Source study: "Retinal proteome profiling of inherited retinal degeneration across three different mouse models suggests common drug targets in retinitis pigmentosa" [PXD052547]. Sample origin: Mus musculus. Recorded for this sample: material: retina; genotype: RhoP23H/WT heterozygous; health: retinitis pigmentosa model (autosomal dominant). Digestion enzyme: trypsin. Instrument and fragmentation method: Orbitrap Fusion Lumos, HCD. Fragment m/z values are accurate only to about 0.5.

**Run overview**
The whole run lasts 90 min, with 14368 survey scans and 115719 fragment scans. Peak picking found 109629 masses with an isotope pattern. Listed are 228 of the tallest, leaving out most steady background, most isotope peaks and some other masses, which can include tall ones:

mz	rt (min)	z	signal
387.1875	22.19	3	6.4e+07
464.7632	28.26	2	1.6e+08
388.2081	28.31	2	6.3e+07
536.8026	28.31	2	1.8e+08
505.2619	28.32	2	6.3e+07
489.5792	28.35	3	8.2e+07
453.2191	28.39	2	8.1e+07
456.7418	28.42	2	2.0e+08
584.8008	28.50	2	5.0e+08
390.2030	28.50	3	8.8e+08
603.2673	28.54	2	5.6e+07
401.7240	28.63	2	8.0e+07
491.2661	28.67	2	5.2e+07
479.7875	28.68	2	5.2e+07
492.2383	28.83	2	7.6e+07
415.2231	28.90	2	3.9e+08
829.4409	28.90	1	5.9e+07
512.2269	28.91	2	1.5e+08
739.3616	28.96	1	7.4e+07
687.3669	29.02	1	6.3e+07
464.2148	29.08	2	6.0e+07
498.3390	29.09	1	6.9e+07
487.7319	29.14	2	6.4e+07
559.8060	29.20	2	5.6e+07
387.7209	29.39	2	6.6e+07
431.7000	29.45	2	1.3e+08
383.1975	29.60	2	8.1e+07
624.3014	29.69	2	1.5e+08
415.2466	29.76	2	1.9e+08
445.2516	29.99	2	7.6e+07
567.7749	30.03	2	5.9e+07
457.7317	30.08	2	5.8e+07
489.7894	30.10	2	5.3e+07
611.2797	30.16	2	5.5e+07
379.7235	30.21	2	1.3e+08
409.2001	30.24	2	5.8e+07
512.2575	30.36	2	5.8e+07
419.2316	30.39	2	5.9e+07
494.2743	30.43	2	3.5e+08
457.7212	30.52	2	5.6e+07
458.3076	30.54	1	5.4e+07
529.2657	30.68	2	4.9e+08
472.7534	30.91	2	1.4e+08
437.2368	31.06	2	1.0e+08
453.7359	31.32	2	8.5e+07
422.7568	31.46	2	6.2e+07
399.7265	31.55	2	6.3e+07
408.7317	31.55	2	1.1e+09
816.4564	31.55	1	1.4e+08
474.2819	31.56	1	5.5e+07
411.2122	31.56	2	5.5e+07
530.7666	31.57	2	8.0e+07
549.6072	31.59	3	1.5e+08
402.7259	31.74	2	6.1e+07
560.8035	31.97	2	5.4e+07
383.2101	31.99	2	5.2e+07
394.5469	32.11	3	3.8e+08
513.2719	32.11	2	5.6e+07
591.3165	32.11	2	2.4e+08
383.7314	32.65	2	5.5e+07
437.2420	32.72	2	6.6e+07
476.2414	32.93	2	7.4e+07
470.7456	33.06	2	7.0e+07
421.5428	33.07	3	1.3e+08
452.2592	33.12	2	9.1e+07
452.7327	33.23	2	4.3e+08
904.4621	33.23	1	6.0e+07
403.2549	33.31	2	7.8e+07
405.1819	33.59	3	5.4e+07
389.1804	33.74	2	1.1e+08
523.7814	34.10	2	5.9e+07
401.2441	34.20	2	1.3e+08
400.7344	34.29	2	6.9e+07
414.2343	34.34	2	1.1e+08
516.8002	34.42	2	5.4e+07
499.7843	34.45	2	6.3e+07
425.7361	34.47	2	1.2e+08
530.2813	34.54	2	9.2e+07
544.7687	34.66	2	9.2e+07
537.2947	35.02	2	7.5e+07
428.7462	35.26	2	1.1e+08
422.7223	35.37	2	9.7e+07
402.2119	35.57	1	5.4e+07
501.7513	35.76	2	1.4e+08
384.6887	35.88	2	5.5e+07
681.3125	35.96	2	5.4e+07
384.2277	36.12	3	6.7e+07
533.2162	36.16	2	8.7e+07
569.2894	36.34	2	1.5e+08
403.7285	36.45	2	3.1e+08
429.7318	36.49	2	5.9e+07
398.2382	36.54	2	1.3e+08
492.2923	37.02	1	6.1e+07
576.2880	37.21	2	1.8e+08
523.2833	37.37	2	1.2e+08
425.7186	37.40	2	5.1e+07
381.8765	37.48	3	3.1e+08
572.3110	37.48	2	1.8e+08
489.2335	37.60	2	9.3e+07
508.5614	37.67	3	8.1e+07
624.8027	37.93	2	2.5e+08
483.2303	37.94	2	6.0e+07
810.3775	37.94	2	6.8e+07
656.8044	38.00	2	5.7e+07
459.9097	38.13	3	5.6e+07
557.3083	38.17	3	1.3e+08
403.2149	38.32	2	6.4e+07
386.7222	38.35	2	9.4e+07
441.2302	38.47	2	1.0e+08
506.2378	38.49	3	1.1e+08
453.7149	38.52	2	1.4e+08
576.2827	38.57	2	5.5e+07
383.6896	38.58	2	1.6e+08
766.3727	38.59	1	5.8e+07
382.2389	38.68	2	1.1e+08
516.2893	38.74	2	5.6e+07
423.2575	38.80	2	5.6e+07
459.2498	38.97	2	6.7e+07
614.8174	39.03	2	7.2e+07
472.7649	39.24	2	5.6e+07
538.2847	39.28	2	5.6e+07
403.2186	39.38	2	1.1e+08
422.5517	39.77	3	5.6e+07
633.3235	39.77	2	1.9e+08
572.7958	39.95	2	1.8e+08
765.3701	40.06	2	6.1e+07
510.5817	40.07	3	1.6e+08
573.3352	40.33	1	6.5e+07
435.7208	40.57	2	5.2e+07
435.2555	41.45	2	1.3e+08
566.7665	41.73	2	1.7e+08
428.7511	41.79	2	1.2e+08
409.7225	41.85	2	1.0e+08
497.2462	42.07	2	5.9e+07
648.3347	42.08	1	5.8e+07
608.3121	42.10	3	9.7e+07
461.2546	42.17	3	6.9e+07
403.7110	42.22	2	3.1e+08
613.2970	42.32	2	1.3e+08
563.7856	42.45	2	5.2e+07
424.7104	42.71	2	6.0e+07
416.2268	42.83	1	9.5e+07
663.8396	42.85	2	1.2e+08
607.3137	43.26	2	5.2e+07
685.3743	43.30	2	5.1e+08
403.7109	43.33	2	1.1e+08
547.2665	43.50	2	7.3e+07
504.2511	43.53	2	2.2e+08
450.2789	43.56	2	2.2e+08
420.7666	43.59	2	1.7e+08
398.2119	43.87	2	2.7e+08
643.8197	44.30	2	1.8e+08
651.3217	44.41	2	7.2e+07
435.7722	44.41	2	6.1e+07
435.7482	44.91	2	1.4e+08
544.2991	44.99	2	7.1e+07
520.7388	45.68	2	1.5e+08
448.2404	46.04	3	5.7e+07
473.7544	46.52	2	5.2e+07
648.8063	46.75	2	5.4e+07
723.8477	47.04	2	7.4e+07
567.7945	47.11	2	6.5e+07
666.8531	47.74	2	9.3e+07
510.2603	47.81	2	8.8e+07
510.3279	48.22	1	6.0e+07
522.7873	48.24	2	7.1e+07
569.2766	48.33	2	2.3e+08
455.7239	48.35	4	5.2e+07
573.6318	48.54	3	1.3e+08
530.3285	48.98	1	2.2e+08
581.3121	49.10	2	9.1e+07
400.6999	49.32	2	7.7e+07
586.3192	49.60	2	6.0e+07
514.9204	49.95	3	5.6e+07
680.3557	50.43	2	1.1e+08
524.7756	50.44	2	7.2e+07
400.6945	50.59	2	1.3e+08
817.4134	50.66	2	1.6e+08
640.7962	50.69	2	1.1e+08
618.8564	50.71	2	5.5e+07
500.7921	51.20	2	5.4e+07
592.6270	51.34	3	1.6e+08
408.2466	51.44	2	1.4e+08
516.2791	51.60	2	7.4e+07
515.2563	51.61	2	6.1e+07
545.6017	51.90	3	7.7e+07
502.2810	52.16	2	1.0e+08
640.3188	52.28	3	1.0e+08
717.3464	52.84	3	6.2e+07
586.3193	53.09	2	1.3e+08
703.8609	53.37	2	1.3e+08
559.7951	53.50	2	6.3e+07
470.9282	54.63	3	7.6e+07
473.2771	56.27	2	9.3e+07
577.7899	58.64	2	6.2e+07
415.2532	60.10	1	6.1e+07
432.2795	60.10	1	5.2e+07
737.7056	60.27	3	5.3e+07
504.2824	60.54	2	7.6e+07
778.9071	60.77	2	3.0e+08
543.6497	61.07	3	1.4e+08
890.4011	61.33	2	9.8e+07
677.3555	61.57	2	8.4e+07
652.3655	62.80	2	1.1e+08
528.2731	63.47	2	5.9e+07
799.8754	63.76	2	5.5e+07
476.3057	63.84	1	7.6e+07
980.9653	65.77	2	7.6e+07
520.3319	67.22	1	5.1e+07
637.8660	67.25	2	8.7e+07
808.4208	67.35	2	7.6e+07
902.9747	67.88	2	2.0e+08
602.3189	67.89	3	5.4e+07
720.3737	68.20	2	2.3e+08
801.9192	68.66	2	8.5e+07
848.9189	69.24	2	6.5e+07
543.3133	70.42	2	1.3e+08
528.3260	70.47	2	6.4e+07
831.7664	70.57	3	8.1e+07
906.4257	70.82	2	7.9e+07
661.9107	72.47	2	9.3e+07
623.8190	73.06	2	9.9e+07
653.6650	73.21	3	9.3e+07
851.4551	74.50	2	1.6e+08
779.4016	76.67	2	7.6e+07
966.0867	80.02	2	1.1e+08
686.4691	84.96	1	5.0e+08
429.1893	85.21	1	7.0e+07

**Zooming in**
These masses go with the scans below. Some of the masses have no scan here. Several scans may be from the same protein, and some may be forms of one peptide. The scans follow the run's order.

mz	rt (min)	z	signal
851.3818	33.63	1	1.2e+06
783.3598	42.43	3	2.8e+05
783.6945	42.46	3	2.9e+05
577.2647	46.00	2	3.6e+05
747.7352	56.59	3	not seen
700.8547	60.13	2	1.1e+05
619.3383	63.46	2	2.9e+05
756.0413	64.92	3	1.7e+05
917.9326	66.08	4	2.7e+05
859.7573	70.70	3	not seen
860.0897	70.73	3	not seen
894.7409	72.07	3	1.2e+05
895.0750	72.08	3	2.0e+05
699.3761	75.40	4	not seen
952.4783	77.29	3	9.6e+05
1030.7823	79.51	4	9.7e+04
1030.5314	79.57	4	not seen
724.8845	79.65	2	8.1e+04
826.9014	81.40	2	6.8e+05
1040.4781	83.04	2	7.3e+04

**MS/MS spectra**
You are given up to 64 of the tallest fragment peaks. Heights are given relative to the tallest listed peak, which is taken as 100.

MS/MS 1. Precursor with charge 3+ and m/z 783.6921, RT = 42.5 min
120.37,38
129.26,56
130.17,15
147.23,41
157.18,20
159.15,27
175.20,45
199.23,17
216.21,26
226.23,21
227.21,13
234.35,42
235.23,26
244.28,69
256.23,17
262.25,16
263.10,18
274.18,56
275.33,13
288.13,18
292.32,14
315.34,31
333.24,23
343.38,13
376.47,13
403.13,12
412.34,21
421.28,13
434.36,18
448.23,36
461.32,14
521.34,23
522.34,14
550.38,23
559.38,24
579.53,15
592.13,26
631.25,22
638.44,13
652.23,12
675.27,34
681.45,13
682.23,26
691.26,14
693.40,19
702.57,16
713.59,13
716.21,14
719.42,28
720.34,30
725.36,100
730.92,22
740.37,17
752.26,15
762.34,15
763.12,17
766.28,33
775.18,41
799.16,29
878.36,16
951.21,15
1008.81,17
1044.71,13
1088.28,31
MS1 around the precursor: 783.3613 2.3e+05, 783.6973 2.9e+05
Sequence: SSSADFGTFSTSQSHQ[Deamidated]TASTVSK [40%]; else SSSADFGTFSTSQ[Deamidated]SHQTASTVSK [40%]; else SSSADFGTFSTSQSHQTASTVSK isolated at M+1 [15%]
Labelled peaks for the leading candidate:
y14^2+: 725.36
y1-H2O: 129.26
b2: 175.20
y2: 234.35
y1: 147.23
immonium F: 120.37
b5: 448.23
y21^2+: 1088.28
y15^2+: 799.16
y2-H2O: 216.21
y13^2+: 682.23
y5: 521.34
y3 or b4: 333.24
y12^2+: 631.25
b2-H2O: 157.18
y7: 693.40
y4: 434.36
y17^2+: 878.36
b3: 262.25
y20^2+: 1044.71
b7: 652.23

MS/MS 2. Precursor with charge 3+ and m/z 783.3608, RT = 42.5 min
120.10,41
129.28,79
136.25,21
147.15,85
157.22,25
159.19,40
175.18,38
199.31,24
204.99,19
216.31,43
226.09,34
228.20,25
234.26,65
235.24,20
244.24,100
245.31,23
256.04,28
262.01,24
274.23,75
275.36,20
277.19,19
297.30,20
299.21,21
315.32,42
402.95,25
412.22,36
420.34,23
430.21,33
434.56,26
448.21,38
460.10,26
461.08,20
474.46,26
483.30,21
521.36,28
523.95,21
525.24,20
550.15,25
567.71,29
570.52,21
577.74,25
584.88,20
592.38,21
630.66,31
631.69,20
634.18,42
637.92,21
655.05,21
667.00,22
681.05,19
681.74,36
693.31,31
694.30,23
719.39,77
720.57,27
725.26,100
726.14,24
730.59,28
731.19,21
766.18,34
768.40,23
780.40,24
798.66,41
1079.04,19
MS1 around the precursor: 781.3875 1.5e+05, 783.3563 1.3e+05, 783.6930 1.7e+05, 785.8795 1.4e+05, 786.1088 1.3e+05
Sequence: SSSADFGTFSTSQSHQTASTVSK [99%]
Labelled peaks:
y1: 147.15
y2: 234.26
y15^2+: 798.66
immonium F: 120.10
b2: 175.18
b5: 448.21
y13^2+: 681.74
b5-H2O: 430.21
y12^2+: 630.66
y7: 693.31
y5: 521.36
b3: 262.01
y6: 592.38

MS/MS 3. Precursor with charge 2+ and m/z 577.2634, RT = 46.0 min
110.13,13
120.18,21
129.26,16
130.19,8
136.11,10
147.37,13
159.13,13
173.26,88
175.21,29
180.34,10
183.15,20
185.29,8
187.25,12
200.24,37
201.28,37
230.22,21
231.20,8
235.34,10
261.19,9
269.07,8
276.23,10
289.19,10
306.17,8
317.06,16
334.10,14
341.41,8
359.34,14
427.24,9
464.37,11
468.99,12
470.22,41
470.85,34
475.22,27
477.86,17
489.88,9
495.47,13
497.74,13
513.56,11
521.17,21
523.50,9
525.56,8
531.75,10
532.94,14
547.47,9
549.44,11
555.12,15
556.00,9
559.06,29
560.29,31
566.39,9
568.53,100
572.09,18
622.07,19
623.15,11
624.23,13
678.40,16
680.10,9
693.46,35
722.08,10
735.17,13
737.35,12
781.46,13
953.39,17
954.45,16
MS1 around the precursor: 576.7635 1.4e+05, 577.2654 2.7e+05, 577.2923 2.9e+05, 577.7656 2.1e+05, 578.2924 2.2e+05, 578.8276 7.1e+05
Sequence: AQTC[Carbamidomethyl]AFWNR [99%]
Labelled peaks:
parent-H2O^2+: 568.53
b2: 200.24
y5: 693.46
y1: 175.21
y3: 475.22
immonium F: 120.18
b2-NH3: 183.15
y7^2+: 477.86
immonium W: 159.13
y2: 289.19
y6^2+: 427.24

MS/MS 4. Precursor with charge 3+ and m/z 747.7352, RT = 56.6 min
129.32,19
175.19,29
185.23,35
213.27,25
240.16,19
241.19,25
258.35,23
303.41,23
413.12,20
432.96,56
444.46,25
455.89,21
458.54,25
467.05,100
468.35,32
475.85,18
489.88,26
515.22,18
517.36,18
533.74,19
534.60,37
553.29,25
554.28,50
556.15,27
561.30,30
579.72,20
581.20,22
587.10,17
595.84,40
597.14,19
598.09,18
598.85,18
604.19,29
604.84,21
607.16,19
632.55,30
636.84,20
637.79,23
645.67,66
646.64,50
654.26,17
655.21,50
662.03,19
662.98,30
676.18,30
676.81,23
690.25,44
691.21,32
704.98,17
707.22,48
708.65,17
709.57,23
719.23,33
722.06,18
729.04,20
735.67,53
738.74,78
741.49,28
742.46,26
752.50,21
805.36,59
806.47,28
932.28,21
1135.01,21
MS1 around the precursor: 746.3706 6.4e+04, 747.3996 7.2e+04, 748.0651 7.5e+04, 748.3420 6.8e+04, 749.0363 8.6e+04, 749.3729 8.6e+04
Sequence: TEGRPPNILQTTPQNTGFLR isolated at M+1 [20%]; else TPLPVAWDSVEELVLDSITR isolated at M+1 [15%]; else other [65%]
More than one peptide fits the precursor and some of the fragments.
Labelled peaks for the leading candidate:
y8^2+: 467.05
b12^2+: 655.21
b10^2+: 554.28
y6: 707.22
y1: 175.19
b11^2+: 604.19
parent-H2O^3+: 741.49
b9^2+: 489.88
y8: 932.28
b7: 752.50
y9^2+: 517.36

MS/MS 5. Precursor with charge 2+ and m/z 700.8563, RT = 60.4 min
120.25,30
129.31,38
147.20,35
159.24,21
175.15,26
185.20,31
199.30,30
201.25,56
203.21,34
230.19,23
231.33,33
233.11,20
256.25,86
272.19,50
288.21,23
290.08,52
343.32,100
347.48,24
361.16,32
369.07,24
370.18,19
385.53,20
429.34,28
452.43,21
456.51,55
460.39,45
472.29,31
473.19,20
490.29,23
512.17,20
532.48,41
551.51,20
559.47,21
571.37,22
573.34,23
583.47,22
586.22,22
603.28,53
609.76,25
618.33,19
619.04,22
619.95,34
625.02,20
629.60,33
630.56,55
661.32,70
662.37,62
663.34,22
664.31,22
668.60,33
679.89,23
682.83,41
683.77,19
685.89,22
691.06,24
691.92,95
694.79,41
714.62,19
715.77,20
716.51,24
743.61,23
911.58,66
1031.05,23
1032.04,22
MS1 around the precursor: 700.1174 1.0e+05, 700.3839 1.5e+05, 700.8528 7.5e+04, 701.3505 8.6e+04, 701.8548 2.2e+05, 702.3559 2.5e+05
Sequence: EC[Carbamidomethyl]AEPALGLLAEK [99%]
Labelled peaks:
parent-H2O^2+: 691.92
y9: 911.58
y9^2+: 456.51
y6: 630.56
b2: 290.08
b2-H2O: 272.19
y4: 460.39
y1: 147.20
b3: 361.16
b4-H2O: 472.29
y5: 573.34
b4: 490.29
y7: 743.61

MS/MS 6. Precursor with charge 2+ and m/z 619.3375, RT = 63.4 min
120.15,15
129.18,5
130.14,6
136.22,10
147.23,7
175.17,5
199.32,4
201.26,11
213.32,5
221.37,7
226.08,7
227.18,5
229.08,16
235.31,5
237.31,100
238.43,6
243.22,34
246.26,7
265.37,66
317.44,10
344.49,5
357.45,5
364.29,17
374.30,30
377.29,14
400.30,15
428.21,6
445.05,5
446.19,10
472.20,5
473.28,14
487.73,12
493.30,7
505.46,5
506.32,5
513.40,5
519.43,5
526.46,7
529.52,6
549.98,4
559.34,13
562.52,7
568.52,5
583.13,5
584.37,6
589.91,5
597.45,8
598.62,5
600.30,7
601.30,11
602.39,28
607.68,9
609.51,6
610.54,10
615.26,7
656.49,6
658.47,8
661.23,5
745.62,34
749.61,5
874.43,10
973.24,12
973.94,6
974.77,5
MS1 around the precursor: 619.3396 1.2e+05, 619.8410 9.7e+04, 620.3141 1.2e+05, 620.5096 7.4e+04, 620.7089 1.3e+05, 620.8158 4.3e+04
Sequence: TYVESVLEGIK [99%]
Labelled peaks:
a2: 237.31
b2: 265.37
y2-NH3: 243.22
y7: 745.62
b3: 364.29
y5: 559.34
y9^2+: 487.73
y8: 874.43
parent-H2O^2+: 610.54
y4: 446.19
immonium Y: 136.22
y3: 317.44
y6: 658.47
y1: 147.23
b4: 493.30
y1-NH3: 130.14
y4-H2O: 428.21
y1-H2O: 129.18
b6-H2O: 661.23

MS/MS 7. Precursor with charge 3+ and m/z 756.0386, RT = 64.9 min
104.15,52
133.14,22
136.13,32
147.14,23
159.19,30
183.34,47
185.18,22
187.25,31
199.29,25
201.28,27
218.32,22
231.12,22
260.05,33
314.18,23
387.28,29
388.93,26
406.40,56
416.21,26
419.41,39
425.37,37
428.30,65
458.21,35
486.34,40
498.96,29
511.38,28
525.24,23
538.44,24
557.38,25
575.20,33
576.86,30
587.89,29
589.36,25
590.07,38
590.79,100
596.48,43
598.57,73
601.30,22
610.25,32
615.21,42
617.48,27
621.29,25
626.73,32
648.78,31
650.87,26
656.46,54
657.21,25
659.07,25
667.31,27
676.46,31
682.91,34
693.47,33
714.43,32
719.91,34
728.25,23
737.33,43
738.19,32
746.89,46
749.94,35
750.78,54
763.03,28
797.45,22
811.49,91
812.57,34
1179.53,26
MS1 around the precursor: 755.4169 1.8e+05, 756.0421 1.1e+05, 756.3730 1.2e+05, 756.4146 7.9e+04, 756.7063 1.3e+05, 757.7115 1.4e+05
Sequence: DAMSAVVGDHNVVC[Carbamidomethyl]PVAQLAGR [90%]
Labelled peaks:
y8: 811.49
b12^2+: 598.57
y8^2+: 406.40
immonium M: 104.15
y6: 615.21
y9^2+: 486.34
y8 13C: 812.57
b6: 575.20
y7: 714.43
b13^2+: 648.78
a2: 159.19
y4: 416.21
b14^2+: 728.25

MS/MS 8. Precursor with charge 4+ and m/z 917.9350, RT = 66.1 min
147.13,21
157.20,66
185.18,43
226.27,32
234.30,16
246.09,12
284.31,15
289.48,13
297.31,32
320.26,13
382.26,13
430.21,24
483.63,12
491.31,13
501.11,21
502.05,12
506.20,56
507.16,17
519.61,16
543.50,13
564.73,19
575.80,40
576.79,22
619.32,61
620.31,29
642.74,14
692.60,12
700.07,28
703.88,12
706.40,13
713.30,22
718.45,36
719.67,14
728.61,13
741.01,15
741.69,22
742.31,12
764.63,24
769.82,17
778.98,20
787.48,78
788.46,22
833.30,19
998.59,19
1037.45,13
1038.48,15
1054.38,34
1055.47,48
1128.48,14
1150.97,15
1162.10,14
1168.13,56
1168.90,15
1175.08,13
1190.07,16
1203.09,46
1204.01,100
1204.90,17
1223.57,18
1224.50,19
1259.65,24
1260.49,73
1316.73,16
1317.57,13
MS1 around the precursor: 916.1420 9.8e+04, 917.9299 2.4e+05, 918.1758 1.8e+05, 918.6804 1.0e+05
Sequence: AIVDC[Carbamidomethyl]GFEHPSEVQHEC[Carbamidomethyl]IPQAILGM[Oxidation]DVLC[Carbamidomethyl]QAK isolated at M+1 [85%]; else other [15%]
Labelled peaks:
a2: 157.20
y5: 619.32
y4: 506.20
b21^2+: 1203.09
b2: 185.18
y10^2+: 575.80
y6: 718.45
y5 13C: 620.31
b22^2+: 1259.65
y1: 147.13
b20^3+: 778.98
b17^2+: 998.59
y7: 833.30
y4 13C: 507.16
b3: 284.31
y30^3+: 1162.10
y9: 1037.45
b7^2+ or b4-NH3: 382.26
b18^3+: 703.88

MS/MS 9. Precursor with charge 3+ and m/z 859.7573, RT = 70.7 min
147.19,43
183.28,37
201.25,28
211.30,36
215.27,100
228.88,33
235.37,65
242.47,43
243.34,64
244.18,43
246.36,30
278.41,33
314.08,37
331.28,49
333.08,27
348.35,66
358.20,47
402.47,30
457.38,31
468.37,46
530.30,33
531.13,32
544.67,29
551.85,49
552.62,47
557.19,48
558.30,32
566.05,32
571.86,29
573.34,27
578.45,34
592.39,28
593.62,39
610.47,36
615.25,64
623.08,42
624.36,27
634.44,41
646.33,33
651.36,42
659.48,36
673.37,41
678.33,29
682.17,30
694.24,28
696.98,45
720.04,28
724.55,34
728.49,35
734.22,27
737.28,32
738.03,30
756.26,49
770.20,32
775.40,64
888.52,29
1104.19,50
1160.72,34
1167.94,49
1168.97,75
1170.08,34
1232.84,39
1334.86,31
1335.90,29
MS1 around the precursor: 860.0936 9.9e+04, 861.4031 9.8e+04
Sequence: IEDSQPHIPLIDDTDLEEDAALK [99%]
Labelled peaks:
a2: 215.27
y7: 775.40
y21^2+: 1167.94
y3: 331.28
b3: 358.20
y1: 147.19
y22^2+: 1232.84
y11^2+: 610.47
y13^2+: 724.55
y6: 646.33
b13^2+: 737.28
b10^2+: 566.05
y8: 888.52
b5: 573.34

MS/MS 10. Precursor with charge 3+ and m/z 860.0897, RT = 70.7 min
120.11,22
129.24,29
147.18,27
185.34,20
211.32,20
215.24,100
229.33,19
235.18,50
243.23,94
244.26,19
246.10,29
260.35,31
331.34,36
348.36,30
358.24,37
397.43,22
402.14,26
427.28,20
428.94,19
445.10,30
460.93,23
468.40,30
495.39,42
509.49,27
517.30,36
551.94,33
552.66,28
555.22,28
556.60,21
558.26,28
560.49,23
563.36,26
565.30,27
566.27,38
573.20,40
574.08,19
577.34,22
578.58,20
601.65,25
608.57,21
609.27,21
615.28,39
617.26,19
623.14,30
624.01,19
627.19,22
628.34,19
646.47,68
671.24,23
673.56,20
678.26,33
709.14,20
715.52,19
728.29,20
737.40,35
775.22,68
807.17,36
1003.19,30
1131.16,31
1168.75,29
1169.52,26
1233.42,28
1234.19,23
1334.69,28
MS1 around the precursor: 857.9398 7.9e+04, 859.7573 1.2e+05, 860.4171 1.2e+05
Sequence: IEDSQPHIPLIDDTDLEEDAALK isolated at M+1 [90%]
Labelled peaks:
a2: 215.24
b2: 243.23
y6: 646.47
y7: 775.22
b5: 573.20
b10^2+: 566.27
b3: 358.24
b7: 807.17
y3: 331.34
y5: 517.30
b13^2+: 737.40
y2: 260.35
y18^2+: 1003.19
b4: 445.10
b5-H2O: 555.22
y12: 1334.69
b9^2+: 509.49
y1: 147.18
y4: 402.14
b8^2+: 460.93
b4-H2O: 427.28
y13-H2O^2+: 715.52
b5 13C: 574.08

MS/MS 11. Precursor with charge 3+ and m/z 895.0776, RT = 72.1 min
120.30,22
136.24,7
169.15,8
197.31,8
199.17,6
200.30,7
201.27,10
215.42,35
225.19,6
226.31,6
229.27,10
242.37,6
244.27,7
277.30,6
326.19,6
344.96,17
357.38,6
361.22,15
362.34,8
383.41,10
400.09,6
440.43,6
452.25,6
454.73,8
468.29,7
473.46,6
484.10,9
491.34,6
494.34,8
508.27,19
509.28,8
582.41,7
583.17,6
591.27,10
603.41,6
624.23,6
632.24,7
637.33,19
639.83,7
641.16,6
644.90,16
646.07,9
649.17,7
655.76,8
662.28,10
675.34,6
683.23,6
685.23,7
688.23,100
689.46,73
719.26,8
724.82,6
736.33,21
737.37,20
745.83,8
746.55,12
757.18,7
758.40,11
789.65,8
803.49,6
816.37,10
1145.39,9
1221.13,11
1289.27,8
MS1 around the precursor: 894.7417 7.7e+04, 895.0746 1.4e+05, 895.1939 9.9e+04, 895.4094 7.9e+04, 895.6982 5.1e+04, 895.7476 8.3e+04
Sequence: EIENYPHFFLDFENAQPTEGER isolated at M+1 [65%]; else EIENYPHFFLDFEN[Deamidated]AQPTEGER [5%]; else other [30%]
Deamidation and a 13C precursor both add about 1 Da.
Labelled peaks for the leading candidate:
y6: 688.23
y6^2+: 344.96
y3: 361.22
y7: 816.37
y5: 591.27
b4-H2O: 468.29
b5: 649.17
b5-NH3: 632.24
b2-H2O: 225.19

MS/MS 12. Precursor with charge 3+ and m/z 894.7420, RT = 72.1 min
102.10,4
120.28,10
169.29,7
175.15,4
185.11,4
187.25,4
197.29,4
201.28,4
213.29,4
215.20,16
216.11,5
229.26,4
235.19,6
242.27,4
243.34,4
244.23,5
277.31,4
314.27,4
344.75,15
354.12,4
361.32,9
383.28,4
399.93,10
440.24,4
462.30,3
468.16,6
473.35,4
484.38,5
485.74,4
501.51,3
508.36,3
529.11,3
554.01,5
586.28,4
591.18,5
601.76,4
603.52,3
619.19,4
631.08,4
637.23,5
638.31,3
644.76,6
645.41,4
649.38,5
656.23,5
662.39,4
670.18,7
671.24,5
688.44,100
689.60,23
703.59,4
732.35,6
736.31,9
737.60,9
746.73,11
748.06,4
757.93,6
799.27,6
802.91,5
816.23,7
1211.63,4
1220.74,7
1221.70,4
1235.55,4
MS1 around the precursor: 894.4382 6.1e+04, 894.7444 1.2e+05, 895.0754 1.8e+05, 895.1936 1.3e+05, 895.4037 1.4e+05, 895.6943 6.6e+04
Sequence: EIENYPHFFLDFENAQPTEGER [99%]
Labelled peaks:
y6: 688.44
y6 13C: 689.60
a2: 215.20
y6^2+: 344.75
y7-H2O^2+: 399.93
immonium F: 120.28
y3: 361.32
y20^2+: 1220.74
b5: 649.38
b2: 243.34
y1: 175.15
b11^2+: 703.59
a1: 102.10

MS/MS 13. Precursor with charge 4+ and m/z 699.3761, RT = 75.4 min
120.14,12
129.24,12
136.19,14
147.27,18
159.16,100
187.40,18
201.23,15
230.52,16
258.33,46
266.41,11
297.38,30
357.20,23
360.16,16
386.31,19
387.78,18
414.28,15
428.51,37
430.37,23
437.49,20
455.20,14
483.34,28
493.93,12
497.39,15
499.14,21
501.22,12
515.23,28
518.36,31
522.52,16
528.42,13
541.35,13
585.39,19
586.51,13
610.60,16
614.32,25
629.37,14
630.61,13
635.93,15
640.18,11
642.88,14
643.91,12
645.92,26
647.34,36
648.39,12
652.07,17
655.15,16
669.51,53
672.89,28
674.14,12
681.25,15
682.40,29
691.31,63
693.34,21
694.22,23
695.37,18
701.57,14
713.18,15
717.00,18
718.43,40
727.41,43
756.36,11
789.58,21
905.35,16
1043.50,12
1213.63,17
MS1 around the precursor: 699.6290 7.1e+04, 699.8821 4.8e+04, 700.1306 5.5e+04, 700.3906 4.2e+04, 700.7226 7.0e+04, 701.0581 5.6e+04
Sequence: SKDDQVTVIGAGVTLHEALAAAESLK[Carbamyl]K [85%]; else other [15%]
Labelled peaks:
b20^3+: 669.51
y6: 718.43
y5: 647.34
y4: 518.36
y7: 789.58
b8^2+: 437.49
b7^2+: 387.78
y1: 147.27
b10^2+: 522.52
y18^2+: 905.35
b13^2+: 635.93
y3-NH3: 414.28
y5-H2O: 629.37
b9^2+: 493.93
b10: 1043.50
y5 13C: 648.39
b7-H2O: 756.36

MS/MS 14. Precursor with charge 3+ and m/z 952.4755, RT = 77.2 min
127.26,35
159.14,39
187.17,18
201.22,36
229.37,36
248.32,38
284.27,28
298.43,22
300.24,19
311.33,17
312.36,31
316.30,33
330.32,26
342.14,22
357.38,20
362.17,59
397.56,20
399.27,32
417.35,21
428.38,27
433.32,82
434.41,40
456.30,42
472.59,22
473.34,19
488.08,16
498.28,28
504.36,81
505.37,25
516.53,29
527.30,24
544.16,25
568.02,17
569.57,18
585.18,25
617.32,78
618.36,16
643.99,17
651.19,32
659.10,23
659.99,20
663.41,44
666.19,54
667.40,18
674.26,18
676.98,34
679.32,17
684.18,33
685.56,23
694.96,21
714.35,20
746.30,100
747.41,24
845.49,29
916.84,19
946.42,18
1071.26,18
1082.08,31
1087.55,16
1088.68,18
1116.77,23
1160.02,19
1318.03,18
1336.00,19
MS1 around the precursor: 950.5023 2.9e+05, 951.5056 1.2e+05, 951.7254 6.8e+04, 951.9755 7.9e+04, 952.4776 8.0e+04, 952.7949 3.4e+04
Sequence: SVPMSTVFYPSDGVATEK[Carbamyl]AVELAANTK [90%]
Labelled peaks:
y7: 746.30
y4: 433.32
y5: 504.36
y6: 617.32
y3: 362.17
a2: 159.14
y2: 248.32
y8: 845.49
b3: 284.27
y5 13C: 505.37
y7 13C: 747.41
y13^2+: 694.96
b2: 187.17
y6 13C: 618.36
y10: 1087.55

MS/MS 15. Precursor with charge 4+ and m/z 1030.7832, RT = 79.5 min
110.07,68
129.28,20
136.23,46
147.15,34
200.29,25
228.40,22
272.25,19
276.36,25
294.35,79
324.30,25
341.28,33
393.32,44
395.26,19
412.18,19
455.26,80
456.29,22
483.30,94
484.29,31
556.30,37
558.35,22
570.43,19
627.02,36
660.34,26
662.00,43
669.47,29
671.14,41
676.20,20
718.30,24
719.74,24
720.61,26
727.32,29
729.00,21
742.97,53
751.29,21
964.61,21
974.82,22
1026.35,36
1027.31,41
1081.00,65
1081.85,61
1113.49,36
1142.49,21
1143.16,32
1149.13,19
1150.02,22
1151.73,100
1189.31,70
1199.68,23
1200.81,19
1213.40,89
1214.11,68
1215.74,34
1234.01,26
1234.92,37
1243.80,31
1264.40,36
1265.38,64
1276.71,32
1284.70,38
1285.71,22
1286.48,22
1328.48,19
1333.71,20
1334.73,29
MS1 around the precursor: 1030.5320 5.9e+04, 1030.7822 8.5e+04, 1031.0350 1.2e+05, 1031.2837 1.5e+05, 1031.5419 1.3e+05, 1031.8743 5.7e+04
Sequence: VMDHPGNYVEPTIVTGLAHDAPIVHQETFAPILYVFK isolated at M+1 [30%]; else VMDHPGNYVEPTIVTGLAHDAPIVHQ[Deamidated]ETFAPILYVFK [15%]; else other [55%]
Deamidation and a 13C precursor both add about 1 Da.
Labelled peaks for the leading candidate:
b4: 483.30
y33^3+: 1213.40
y2: 294.35
immonium H: 110.07
b30^3+: 1081.00
immonium Y: 136.23
y3: 393.32
b12^2+: 671.14
y4: 556.30
parent-H2O^4+: 1026.35
b24^2+: 1264.40
y19^2+ or b31^3+: 1113.49
y1: 147.15
b4 13C: 484.29
y5: 669.47
b13^2+: 727.32
y22^2+: 1234.01
b27^3+: 974.82
b7: 751.29
b10: 1142.49
y24^2+: 1333.71

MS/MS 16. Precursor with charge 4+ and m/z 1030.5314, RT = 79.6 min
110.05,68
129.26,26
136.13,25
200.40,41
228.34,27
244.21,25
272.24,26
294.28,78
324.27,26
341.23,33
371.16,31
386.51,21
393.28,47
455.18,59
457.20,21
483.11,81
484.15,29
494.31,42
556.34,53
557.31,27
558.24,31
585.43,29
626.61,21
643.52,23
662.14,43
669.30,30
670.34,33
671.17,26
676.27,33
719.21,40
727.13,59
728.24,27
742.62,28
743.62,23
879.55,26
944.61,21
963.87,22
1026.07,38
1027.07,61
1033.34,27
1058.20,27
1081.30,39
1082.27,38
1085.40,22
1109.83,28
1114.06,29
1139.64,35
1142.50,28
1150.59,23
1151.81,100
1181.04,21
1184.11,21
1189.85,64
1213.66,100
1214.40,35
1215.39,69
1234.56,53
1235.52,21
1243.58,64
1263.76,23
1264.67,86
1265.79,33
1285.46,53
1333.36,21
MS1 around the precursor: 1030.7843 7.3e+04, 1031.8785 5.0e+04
Sequence: VMDHPGNYVEPTIVTGLAHDAPIVHQETFAPILYVFK [90%]
Labelled peaks:
b4: 483.11
y2: 294.28
immonium H: 110.05
y4: 556.34
y3: 393.28
parent-H2O^4+: 1026.07
b23^2+: 1214.40
y5: 669.30
b4 13C: 484.15
y19^3+: 742.62
b21^2+: 1109.83
b10: 1142.50
y7: 879.55
y1-H2O: 129.26
immonium Y: 136.13
y32^3+: 1181.04

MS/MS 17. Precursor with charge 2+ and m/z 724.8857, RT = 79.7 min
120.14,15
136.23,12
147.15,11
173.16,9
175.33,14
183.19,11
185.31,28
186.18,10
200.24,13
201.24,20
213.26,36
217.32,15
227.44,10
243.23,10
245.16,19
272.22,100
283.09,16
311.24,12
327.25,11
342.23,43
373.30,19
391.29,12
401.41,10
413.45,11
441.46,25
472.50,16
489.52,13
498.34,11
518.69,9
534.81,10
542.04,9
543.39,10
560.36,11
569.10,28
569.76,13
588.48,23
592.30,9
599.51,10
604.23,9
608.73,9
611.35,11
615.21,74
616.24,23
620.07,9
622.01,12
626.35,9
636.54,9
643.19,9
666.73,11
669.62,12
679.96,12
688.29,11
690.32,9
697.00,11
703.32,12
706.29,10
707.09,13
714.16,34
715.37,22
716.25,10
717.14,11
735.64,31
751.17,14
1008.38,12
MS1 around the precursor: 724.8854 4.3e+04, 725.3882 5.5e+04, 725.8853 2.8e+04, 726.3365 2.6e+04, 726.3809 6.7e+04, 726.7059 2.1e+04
Sequence: VLEVFFVPMDPR [99%]
Labelled peaks:
y2: 272.22
y5: 615.21
b3: 342.23
b2: 213.26
y6: 714.16
b6: 735.64
a2: 185.31
b4: 441.46
b5: 588.48
y5 13C: 616.24
immonium F: 120.14
y1: 175.33
a5: 560.36
a4: 413.45

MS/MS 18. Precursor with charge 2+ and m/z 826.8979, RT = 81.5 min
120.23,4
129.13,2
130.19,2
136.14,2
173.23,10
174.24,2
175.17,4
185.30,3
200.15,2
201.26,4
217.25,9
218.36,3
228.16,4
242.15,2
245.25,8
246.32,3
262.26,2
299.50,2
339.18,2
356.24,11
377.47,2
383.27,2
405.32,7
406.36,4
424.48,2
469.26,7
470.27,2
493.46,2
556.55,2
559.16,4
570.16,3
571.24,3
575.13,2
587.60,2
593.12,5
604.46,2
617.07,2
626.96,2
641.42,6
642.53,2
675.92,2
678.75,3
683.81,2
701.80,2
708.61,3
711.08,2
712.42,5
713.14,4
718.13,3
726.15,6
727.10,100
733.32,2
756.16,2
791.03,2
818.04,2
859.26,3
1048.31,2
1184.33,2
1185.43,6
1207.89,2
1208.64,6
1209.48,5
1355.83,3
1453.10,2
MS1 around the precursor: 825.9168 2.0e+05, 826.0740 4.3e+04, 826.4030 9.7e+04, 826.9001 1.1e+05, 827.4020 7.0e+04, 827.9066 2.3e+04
Sequence: TVPFC[Carbamidomethyl]STFAAFFTR isolated at M+1 [40%]; else other [60%]
Labelled peaks:
a2: 173.23
y3-H2O: 405.32
y5: 641.42
y6: 712.42
b2: 201.26
immonium F: 120.23
y1: 175.17
y10^2+: 604.46
y5 13C: 642.53

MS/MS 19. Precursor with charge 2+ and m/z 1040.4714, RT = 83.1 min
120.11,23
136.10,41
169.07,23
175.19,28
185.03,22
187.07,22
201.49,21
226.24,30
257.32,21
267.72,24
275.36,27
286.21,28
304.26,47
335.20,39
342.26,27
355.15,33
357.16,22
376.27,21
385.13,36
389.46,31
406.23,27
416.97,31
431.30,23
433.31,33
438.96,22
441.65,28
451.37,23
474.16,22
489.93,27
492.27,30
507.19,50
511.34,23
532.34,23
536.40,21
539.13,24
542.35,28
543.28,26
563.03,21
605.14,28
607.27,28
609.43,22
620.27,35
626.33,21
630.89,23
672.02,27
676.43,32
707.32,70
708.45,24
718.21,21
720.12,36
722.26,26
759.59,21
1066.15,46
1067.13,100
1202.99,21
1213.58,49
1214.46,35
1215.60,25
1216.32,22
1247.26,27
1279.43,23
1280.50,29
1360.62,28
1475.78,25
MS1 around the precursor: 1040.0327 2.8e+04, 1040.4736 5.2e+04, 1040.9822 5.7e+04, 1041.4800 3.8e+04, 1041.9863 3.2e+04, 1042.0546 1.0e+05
Sequence: SSEMGLDFFPVYSITAC[Carbamidomethyl]R [90%]
Labelled peaks:
y6: 707.32
y4: 507.19
y10: 1213.58
b3: 304.26
immonium Y: 136.10
y2: 335.20
b7: 720.12
y5: 620.27
y10 13C: 1214.46
b4-H2O: 416.97
b5: 492.27
b6: 605.14
y1 or b2: 175.19
y10^2+: 607.27
y11: 1360.62
b3-H2O: 286.21
y3: 406.23
y12: 1475.78
y6 13C: 708.45
immonium F: 120.11
b5-H2O: 474.16

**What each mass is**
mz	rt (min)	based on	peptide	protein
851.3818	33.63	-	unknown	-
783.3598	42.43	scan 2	SSSADFGTFSTSQSHQTASTVSK	Agfg1
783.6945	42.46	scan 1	SSSADFGTFSTSQSHQ[Deamidated]TASTVSK (modification uncertain)	Agfg1
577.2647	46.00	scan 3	AQTC[Carbamidomethyl]AFWNR	Ache
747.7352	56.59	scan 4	TEGRPPNILQTTPQNTGFLR isolated at M+1 (only a guess)	-
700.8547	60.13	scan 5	EC[Carbamidomethyl]AEPALGLLAEK	Asic2
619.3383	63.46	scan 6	TYVESVLEGIK	Mapda
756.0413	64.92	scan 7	DAMSAVVGDHNVVC[Carbamidomethyl]PVAQLAGR	Ache
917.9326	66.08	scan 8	AIVDC[Carbamidomethyl]GFEHPSEVQHEC[Carbamidomethyl]IPQAILGM[Oxidation]DVLC[Carbamidomethyl]QAK isolated at M+1	Ddx39b (or a close relative)
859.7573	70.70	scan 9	IEDSQPHIPLIDDTDLEEDAALK	Atp2b2
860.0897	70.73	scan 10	IEDSQPHIPLIDDTDLEEDAALK isolated at M+1	Atp2b2
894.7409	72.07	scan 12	EIENYPHFFLDFENAQPTEGER	Cyria
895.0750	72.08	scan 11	EIENYPHFFLDFENAQPTEGER isolated at M+1 (uncertain)	Cyria, if the peptide is right
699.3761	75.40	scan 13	SKDDQVTVIGAGVTLHEALAAAESLK[Carbamyl]K	Tkt
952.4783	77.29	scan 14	SVPMSTVFYPSDGVATEK[Carbamyl]AVELAANTK	Tkt
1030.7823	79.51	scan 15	VMDHPGNYVEPTIVTGLAHDAPIVHQETFAPILYVFK isolated at M+1 (only a guess)	Aldh7a1, if the peptide is right
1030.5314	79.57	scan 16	VMDHPGNYVEPTIVTGLAHDAPIVHQETFAPILYVFK	Aldh7a1
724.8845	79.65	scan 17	VLEVFFVPMDPR	Usp11
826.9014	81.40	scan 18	TVPFC[Carbamidomethyl]STFAAFFTR isolated at M+1 (only a guess)	Tkt, if the peptide is right
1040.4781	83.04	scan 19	SSEMGLDFFPVYSITAC[Carbamidomethyl]R	Asic2

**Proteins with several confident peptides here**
- Scans 3 and 7: 2 peptides of Acetylcholinesterase (Ache, P21836). These scans cover residues 427-448 and 557-565 of its 614 residues.
- Scans 5 and 19: 2 peptides of Acid-sensing ion channel 2 (Asic2, Q925H0). These scans cover residues 291-308 and 341-353 of its 512 residues.
- Scans 13 and 14: 2 peptides of Transketolase (Tkt, P40142). These scans cover residues 439-465 and 498-524 of its 623 residues. Scan 18 may belong here too.